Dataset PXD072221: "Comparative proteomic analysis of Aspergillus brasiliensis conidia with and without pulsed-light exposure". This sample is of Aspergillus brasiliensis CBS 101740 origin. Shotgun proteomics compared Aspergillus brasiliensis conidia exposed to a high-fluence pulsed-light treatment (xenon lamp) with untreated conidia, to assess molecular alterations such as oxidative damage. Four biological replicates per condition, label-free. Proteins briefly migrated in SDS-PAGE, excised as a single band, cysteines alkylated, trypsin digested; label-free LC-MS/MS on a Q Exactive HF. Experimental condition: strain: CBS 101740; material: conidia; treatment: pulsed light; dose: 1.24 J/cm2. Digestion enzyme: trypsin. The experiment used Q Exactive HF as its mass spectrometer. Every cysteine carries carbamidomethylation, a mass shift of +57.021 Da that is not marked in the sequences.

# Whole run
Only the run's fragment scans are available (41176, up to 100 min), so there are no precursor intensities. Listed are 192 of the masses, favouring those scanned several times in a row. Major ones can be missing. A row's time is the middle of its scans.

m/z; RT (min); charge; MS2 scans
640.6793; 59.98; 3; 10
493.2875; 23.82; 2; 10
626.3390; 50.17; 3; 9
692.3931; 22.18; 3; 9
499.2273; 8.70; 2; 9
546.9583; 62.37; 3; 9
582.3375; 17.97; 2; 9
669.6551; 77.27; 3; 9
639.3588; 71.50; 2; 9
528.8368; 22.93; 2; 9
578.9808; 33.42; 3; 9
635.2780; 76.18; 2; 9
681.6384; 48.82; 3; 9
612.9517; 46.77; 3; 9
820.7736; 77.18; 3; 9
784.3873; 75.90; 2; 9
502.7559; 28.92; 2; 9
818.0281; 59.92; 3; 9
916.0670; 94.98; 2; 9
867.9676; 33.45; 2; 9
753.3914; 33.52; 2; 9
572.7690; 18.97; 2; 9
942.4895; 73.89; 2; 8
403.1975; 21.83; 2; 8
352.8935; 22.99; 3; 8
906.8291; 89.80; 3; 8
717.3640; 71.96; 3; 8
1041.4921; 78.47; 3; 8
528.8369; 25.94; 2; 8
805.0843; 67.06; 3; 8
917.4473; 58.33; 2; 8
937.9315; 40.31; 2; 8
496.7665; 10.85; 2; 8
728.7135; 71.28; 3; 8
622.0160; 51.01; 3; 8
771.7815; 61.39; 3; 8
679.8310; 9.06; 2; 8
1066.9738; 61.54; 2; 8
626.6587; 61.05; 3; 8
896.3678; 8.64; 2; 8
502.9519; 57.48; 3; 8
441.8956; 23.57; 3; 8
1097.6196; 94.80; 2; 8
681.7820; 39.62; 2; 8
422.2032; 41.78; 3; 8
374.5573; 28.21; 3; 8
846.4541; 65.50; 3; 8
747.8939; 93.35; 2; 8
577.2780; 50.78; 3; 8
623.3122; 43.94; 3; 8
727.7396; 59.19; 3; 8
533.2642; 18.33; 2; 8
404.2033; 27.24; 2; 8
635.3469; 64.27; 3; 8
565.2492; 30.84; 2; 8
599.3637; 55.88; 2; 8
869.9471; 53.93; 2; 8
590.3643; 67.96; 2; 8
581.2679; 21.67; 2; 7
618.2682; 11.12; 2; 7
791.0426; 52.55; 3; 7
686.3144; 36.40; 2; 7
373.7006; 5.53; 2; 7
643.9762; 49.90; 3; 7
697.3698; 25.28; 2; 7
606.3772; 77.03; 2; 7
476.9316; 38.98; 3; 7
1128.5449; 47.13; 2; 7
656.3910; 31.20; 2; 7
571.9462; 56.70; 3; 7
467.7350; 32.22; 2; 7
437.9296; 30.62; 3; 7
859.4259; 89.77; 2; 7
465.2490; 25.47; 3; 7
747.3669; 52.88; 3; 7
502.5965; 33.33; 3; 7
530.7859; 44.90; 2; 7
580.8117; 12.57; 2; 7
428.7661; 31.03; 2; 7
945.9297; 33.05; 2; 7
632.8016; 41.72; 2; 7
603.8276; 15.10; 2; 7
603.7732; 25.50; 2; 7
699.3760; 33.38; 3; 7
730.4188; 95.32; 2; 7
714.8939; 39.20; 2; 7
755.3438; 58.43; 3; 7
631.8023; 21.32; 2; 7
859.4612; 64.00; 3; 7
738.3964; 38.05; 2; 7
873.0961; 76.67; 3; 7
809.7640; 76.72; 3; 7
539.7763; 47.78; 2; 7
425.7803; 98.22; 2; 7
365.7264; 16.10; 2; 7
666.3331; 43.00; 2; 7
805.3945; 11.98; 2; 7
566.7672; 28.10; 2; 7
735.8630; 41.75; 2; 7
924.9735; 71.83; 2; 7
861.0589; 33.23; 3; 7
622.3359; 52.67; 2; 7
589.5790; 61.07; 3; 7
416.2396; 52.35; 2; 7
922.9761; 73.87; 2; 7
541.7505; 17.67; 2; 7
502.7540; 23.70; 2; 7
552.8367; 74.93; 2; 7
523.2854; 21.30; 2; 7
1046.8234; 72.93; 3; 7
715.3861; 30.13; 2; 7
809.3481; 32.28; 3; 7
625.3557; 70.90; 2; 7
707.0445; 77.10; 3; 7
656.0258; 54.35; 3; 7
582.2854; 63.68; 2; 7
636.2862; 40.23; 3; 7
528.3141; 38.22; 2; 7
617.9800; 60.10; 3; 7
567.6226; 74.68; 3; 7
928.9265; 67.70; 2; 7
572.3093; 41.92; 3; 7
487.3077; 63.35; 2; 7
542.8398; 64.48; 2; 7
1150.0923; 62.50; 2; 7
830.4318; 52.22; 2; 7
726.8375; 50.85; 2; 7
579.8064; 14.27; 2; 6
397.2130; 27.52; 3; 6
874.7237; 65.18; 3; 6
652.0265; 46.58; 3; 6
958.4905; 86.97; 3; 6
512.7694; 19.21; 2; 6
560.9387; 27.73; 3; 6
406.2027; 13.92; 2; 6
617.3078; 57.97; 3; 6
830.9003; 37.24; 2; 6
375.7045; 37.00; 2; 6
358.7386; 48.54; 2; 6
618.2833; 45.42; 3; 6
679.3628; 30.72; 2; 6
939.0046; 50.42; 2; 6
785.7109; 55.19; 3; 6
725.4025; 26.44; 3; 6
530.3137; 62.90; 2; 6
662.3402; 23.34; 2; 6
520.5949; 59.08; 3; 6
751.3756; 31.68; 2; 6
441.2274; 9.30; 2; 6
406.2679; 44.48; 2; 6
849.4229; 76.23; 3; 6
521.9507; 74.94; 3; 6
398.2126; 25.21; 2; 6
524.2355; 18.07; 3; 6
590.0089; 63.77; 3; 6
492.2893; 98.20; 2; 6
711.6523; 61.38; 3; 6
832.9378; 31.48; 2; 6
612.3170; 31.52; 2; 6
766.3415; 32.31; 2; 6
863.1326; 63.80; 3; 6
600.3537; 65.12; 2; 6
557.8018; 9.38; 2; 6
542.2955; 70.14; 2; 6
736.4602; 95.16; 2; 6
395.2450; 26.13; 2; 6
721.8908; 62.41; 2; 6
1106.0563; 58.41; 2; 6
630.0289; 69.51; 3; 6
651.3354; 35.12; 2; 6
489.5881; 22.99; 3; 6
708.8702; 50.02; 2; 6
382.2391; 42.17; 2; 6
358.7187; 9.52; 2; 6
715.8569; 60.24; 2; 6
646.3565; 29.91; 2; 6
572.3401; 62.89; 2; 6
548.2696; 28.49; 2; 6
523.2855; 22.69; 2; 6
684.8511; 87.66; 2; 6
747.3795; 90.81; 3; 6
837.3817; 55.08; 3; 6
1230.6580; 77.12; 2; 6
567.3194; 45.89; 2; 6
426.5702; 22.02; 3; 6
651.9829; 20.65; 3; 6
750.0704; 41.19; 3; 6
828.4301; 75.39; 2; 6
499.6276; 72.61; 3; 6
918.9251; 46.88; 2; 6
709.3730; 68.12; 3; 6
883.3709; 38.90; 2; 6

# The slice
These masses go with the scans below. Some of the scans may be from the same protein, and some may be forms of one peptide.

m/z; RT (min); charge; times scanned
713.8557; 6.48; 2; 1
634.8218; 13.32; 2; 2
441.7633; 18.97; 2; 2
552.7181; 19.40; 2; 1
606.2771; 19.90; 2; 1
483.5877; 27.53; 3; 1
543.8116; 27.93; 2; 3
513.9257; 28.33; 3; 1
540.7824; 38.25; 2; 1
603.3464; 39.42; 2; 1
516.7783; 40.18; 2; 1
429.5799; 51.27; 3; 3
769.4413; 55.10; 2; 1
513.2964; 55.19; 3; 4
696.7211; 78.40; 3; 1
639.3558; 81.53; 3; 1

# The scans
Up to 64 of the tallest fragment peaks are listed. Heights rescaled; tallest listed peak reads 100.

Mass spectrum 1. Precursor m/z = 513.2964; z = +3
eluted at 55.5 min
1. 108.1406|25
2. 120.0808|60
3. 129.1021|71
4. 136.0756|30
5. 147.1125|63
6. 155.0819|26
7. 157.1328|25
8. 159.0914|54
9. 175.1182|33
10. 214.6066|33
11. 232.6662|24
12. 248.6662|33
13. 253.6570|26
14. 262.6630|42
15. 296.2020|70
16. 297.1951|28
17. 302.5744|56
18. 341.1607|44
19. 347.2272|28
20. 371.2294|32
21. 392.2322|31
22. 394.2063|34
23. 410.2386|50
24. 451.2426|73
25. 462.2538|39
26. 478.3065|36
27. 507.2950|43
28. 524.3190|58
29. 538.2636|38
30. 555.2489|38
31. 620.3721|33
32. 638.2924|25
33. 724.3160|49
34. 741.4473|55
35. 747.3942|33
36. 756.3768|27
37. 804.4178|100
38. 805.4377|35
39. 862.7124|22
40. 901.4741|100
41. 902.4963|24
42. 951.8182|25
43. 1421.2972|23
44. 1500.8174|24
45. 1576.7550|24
Match: QGKLPIPGWVDTVK
Estimated probability: 99%
From: 40S ribosomal protein S19 (ASPBRDRAFT_129408, A0A1L9UFX8)
Interpreted peaks:
147.1125 → y1 +K
347.2272 → y3 +TV
462.2538 → y4 +D
747.3942 → y6 +WV
804.4178 → y7 +G
901.4741 → y8 +P
451.2426 → y8 2+
524.3190 → b5
262.6630 → b5 2+
129.1021 → y1-H2O
394.2063 → y7-NH3 2+
410.2386 → b4-NH3
253.6570 → b5-H2O 2+
620.3721 → b6-NH3
507.2950 → p-H2O 3+
155.0819 → int. PG
341.1607 → int. PGW
159.0914 → immonium W

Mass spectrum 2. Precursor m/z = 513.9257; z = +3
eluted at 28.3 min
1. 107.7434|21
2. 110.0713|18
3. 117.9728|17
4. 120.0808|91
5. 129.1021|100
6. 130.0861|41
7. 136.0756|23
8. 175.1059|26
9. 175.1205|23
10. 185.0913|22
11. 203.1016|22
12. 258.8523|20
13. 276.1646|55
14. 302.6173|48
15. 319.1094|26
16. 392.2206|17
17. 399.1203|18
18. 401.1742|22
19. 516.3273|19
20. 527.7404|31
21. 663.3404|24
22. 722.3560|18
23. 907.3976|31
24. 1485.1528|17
Match: TTAVLFDEGKSDTR
Estimated probability: 90%
From: Aminopeptidase (ASPBRDRAFT_45582, A0A1L9UCC8)
Interpreted peaks:
175.1205 → y1 +R
276.1646 → y2 +T
663.3404 → y6
907.3976 → y8 +DE
527.7404 → y9 2+ +F
203.1016 → b2 +TT
185.0913 → b2-H2O
175.1059 → a2
120.0808 → immonium F

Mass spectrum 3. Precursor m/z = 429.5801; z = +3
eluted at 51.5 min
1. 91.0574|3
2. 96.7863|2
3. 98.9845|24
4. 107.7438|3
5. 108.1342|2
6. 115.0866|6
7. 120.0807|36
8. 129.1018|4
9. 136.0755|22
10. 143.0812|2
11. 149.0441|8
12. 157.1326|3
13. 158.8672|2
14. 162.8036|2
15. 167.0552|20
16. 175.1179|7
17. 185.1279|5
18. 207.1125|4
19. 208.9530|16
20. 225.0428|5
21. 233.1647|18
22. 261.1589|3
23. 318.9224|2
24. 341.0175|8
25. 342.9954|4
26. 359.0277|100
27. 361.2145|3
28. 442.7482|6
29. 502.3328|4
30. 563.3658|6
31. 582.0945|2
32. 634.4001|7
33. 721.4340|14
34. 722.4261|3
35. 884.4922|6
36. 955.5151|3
Match: FIAAYSAFLKR
Estimated probability: 99%
From: 40S ribosomal protein S19 (ASPBRDRAFT_129408, A0A1L9UFX8)
Interpreted peaks:
175.1179 → y1 +R
563.3658 → y4 +FLK
634.4001 → y5 +A
721.4340 → y6 +S
361.2145 → y6 2+
884.4922 → y7 +Y
442.7482 → y7 2+
955.5151 → y8 +A
261.1589 → b2 +FI
233.1647 → a2
120.0807 → immonium F
136.0755 → immonium Y

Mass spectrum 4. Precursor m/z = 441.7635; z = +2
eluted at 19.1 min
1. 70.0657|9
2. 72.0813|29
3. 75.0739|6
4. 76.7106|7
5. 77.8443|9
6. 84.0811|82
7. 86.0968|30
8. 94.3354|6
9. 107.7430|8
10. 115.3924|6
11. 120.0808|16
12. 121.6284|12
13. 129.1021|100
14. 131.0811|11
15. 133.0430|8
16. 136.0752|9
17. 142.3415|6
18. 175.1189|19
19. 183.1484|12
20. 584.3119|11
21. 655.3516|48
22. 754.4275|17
Match: KVAFVYR
Estimated probability: 99%
From: Ribosomal protein L35Ae (ASPBRDRAFT_26215, A0A1L9UVP2)
Interpreted peaks:
175.1189 → y1 +R
584.3119 → y4 +FVY
655.3516 → y5 +A
754.4275 → y6 +V
72.0813 → immonium V
84.0811 → immonium K-NH3
120.0808 → immonium F
136.0752 → immonium Y

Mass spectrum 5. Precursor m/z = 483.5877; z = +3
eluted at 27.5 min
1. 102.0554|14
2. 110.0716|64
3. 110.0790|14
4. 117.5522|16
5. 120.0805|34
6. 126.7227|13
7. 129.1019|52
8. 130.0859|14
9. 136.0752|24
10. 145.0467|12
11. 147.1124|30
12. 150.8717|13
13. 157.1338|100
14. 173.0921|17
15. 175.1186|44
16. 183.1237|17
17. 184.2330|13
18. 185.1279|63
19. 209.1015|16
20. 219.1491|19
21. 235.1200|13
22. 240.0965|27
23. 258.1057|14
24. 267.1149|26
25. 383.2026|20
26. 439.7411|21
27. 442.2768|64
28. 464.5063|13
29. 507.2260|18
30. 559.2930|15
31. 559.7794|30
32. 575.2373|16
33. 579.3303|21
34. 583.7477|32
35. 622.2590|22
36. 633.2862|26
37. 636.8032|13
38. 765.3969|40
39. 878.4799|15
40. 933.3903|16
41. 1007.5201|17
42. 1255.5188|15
Match: IAEQEIGEHPLGR
Estimated probability: 99%
From: Alkaline phosphatase (ASPBRDRAFT_195460, A0A1L9UM83)
Interpreted peaks:
175.1186 → y1 +R
442.2768 → y4 +PLG
579.3303 → y5 +H
765.3969 → y7 +GE
383.2026 → y7 2+
878.4799 → y8 +I
439.7411 → y8 2+
1007.5201 → y9 +E
185.1279 → b2 +IA
559.2930 → y10-H2O 2+
559.7794 → y10-NH3 2+
157.1338 → a2
235.1200 → int. HP
240.0965 → int. EQ-H2O
258.1057 → int. EQ
102.0554 → immonium E
110.0716 → immonium H

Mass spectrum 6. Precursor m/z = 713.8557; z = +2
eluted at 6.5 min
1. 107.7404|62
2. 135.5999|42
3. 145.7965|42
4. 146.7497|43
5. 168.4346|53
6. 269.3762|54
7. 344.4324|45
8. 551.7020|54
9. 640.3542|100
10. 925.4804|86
Match: SGNDKDAVHTNLR
Estimated probability: 60%
From: Aminopeptidase (ASPBRDRAFT_45582, A0A1L9UCC8), if the peptide is right
Interpreted peaks:
640.3542 → y5
925.4804 → y8 +DAV

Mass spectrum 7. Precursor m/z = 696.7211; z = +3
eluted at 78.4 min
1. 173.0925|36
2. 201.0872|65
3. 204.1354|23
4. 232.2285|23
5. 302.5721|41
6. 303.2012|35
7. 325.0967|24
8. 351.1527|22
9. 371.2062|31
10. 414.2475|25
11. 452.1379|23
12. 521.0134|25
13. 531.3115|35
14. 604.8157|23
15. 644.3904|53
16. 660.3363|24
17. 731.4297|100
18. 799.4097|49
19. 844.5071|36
Match: AELEKLDLSSGTLSLLDGVK
Estimated probability: 90%
From: Proteasome subunit alpha type (ASPBRDRAFT_56558, A0A1L9UGN8)
Interpreted peaks:
303.2012 → y3 +GVK
531.3115 → y5 +LD
644.3904 → y6 +L
731.4297 → y7 +S
844.5071 → y8 +L
201.0872 → b2 +AE
799.4097 → b7
414.2475 → y8-NH3 2+
173.0925 → a2

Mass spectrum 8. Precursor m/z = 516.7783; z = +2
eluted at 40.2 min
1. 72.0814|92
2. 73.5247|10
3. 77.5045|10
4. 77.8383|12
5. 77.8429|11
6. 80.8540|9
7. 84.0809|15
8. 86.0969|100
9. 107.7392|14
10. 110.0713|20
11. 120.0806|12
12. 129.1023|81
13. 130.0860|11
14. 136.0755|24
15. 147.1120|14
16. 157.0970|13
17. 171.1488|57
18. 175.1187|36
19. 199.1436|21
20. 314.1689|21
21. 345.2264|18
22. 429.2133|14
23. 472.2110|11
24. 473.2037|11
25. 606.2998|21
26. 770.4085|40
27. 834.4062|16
Match: VVDLLM[+15.9949]GGGR
Estimated probability: 35%
From: Alkaline phosphatase (ASPBRDRAFT_195460, A0A1L9UM83), if the peptide is right
Interpreted peaks:
175.1187 → y1 +R
606.2998 → y6
834.4062 → y8 +DL
199.1436 → b2 +VV
314.1689 → b3 +D
770.4085 → y8-CH4SO
171.1488 → a2
72.0814 → immonium V
86.0969 → immonium L/I

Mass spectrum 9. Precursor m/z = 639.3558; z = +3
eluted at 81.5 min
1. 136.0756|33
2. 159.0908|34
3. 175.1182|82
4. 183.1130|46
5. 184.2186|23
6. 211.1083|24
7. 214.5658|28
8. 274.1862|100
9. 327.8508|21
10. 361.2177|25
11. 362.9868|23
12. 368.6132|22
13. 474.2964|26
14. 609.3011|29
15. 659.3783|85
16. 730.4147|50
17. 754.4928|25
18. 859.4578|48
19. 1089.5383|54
Match: IGFPVVTITEEAGQLSVR
Estimated probability: 90%
From: Aminopeptidase (ASPBRDRAFT_45582, A0A1L9UCC8)
Interpreted peaks:
175.1182 → y1 +R
274.1862 → y2 +V
361.2177 → y3 +S
474.2964 → y4 +L
659.3783 → y6 +GQ
730.4147 → y7 +A
859.4578 → y8 +E
1089.5383 → y10 +TE

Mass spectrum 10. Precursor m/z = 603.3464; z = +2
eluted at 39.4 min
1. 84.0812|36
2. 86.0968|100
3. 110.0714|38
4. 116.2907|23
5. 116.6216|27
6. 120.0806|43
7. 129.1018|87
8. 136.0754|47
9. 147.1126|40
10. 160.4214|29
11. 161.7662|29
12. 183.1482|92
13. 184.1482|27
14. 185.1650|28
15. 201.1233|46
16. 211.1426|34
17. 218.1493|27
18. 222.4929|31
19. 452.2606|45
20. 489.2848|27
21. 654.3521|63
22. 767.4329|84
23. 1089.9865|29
Match: DLPIITTPHAK
Estimated probability: 95%
From: Metallo-beta-lactamase domain-containing protein (ASPBRDRAFT_121836, A0A1L9UQM5)
Interpreted peaks:
147.1126 → y1 +K
218.1493 → y2 +A
452.2606 → y4 +PH
654.3521 → y6 +TT
767.4329 → y7 +I
489.2848 → y9 2+ +PI
129.1018 → y1-H2O
201.1233 → a2
183.1482 → int. LP-CO
211.1426 → int. LP
84.0812 → immonium K-NH3
86.0968 → immonium L/I
110.0714 → immonium H

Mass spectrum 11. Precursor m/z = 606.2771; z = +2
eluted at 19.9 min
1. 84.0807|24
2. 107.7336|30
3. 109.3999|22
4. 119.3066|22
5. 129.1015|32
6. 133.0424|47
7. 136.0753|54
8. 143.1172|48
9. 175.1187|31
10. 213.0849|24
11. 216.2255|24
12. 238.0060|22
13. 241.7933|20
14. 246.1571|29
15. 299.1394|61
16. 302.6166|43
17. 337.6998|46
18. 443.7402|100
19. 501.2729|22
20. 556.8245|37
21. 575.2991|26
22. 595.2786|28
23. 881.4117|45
Match: AVCGQTSFDAR
Estimated probability: 90%
From: Transmembrane 9 superfamily member (ASPBRDRAFT_40785, A0A1L9UN82)
Interpreted peaks:
175.1187 → y1 +R
246.1571 → y2 +A
595.2786 → y5 +SFD
881.4117 → y8 +GQT
143.1172 → a2
133.0424 → immonium C(cam)

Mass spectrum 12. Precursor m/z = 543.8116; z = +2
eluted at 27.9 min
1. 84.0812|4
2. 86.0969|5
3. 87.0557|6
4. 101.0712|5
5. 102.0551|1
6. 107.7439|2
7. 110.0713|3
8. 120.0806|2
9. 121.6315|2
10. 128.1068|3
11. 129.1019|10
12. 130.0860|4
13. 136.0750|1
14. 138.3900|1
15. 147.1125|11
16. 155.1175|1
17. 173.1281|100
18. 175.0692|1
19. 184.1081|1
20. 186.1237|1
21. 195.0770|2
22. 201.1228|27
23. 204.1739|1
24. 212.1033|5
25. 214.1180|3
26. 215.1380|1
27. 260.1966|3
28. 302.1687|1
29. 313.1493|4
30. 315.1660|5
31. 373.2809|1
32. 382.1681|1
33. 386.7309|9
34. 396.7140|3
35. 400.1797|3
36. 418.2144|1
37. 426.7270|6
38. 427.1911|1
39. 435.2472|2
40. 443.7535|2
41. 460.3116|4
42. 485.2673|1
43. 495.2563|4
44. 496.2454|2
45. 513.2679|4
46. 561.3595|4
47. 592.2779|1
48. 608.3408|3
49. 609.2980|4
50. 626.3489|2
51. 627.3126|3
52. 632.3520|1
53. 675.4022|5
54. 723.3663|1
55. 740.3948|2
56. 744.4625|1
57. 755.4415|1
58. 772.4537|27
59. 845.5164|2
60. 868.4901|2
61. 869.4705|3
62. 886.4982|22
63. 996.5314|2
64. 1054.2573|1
Match: TVNPNTSLIK
Estimated probability: 99%
From: Ribosomal protein L35Ae (ASPBRDRAFT_26215, A0A1L9UVP2)
Interpreted peaks:
147.1125 → y1 +K
260.1966 → y2 +I
373.2809 → y3 +L
460.3116 → y4 +S
561.3595 → y5 +T
675.4022 → y6 +N
772.4537 → y7 +P
386.7309 → y7 2+
886.4982 → y8 +N
443.7535 → y8 2+
201.1228 → b2 +TV
315.1660 → b3 +N
627.3126 → b6 +PNT
129.1019 → y1-H2O
130.0860 → y1-NH3
868.4901 → y8-H2O
869.4705 → y8-NH3
609.2980 → b6-H2O
173.1281 → a2
184.1081 → int. NP-CO
186.1237 → int. VN-CO
212.1033 → int. NP
214.1180 → int. VN
302.1687 → int. TSL
313.1493 → int. PNT
400.1797 → int. PNTS
427.1911 → int. NPNT
513.2679 → int. PNTSL
626.3489 → int. PNTSLI
84.0812 → immonium K-NH3
86.0969 → immonium L/I
87.0557 → immonium N

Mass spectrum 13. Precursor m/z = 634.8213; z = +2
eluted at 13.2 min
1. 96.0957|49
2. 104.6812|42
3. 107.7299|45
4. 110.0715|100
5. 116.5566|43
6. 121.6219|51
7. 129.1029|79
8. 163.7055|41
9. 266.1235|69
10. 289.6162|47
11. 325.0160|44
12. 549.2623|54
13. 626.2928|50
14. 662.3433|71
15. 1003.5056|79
Match: AGHNNIISEASR
Estimated probability: 90%
From: Aminopeptidase (ASPBRDRAFT_45582, A0A1L9UCC8)
Interpreted peaks:
549.2623 → y5
662.3433 → y6 +I
1003.5056 → y9 +NNI
266.1235 → b3 +AGH
110.0715 → immonium H

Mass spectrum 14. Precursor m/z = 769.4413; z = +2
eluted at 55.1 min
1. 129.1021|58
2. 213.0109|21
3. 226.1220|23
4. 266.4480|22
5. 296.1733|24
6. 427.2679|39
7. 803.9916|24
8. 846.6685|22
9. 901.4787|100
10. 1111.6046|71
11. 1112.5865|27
Match: QGKLPIPGWVDTVK
Estimated probability: 60%
From: 40S ribosomal protein S19 (ASPBRDRAFT_129408, A0A1L9UFX8), if the peptide is right
Interpreted peaks:
901.4787 → y8
1111.6046 → y10 +PI
427.2679 → b4
129.1021 → y1-H2O
296.1733 → b3-H2O

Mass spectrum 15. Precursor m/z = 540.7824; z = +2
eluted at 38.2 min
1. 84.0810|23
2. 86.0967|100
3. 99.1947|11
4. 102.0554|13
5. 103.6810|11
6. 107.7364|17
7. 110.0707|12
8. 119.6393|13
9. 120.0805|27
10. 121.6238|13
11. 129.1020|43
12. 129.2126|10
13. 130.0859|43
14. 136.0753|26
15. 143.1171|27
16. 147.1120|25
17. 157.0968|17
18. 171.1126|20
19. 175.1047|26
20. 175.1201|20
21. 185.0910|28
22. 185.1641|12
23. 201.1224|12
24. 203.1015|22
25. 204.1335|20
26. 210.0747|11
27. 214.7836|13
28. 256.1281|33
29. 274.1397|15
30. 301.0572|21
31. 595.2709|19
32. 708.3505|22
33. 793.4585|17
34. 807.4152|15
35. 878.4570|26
Match: TTAVLFDEGK
Estimated probability: 99%
From: Aminopeptidase (ASPBRDRAFT_45582, A0A1L9UCC8)
Interpreted peaks:
147.1120 → y1 +K
204.1335 → y2 +G
595.2709 → y5 +FDE
708.3505 → y6 +L
807.4152 → y7 +V
878.4570 → y8 +A
203.1015 → b2 +TT
274.1397 → b3 +A
129.1020 → y1-H2O
130.0859 → y1-NH3
185.0910 → b2-H2O
256.1281 → b3-H2O
175.1047 → a2
143.1171 → int. AV-CO
171.1126 → int. AV
84.0810 → immonium K-NH3
86.0967 → immonium L/I
102.0554 → immonium E
120.0805 → immonium F

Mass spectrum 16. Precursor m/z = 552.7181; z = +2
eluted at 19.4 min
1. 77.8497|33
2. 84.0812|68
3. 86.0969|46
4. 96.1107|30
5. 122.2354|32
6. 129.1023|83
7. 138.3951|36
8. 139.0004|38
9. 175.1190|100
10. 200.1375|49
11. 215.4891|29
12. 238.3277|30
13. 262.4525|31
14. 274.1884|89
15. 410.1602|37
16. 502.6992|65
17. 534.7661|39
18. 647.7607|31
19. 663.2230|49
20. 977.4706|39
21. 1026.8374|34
Match: no confident match

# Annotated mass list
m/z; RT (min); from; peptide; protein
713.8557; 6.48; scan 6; SGNDKDAVHTNLR (uncertain); Aminopeptidase (A0A1L9UCC8), if the peptide is right
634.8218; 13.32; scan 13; AGHNNIISEASR; Aminopeptidase (A0A1L9UCC8)
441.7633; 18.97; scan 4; KVAFVYR; Ribosomal protein L35Ae (A0A1L9UVP2)
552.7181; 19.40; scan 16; unknown; -
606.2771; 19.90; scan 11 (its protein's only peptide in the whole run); AVCGQTSFDAR; Transmembrane 9 superfamily member (A0A1L9UN82) (rests on one peptide)
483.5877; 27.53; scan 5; IAEQEIGEHPLGR; Alkaline phosphatase (A0A1L9UM83)
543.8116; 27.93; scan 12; TVNPNTSLIK; Ribosomal protein L35Ae (A0A1L9UVP2)
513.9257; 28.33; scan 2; TTAVLFDEGKSDTR; Aminopeptidase (A0A1L9UCC8)
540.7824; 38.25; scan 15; TTAVLFDEGK; Aminopeptidase (A0A1L9UCC8)
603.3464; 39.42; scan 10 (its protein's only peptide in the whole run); DLPIITTPHAK; Metallo-beta-lactamase domain-containing protein (A0A1L9UQM5) (rests on one peptide)
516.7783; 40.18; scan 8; VVDLLM[+15.9949]GGGR (only a guess); Alkaline phosphatase (A0A1L9UM83), if the peptide is right
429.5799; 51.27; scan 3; FIAAYSAFLKR; 40S ribosomal protein S19 (A0A1L9UFX8)
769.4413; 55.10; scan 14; QGKLPIPGWVDTVK (uncertain); 40S ribosomal protein S19 (A0A1L9UFX8), if the peptide is right
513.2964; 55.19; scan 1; QGKLPIPGWVDTVK; 40S ribosomal protein S19 (A0A1L9UFX8)
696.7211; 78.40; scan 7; AELEKLDLSSGTLSLLDGVK; Proteasome subunit alpha type (A0A1L9UGN8)
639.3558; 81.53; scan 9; IGFPVVTITEEAGQLSVR; Aminopeptidase (A0A1L9UCC8)

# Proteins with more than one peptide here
- Scans 1 and 3: 2 peptides of 40S ribosomal protein S19 (ASPBRDRAFT_129408, A0A1L9UFX8). These scans cover residues 14-38 of its 147 residues. Scan 14 may belong here too.
- Scans 2, 9, 13 and 15: 4 peptides of Aminopeptidase (ASPBRDRAFT_45582, A0A1L9UCC8). These scans cover residues 394-407, 567-584 and 775-786 of its 976 residues. Scan 6 may belong here too.
- Scans 4 and 12: 2 peptides of Ribosomal protein L35Ae (ASPBRDRAFT_26215, A0A1L9UVP2). These scans cover residues 24-33 and 50-56 of its 109 residues.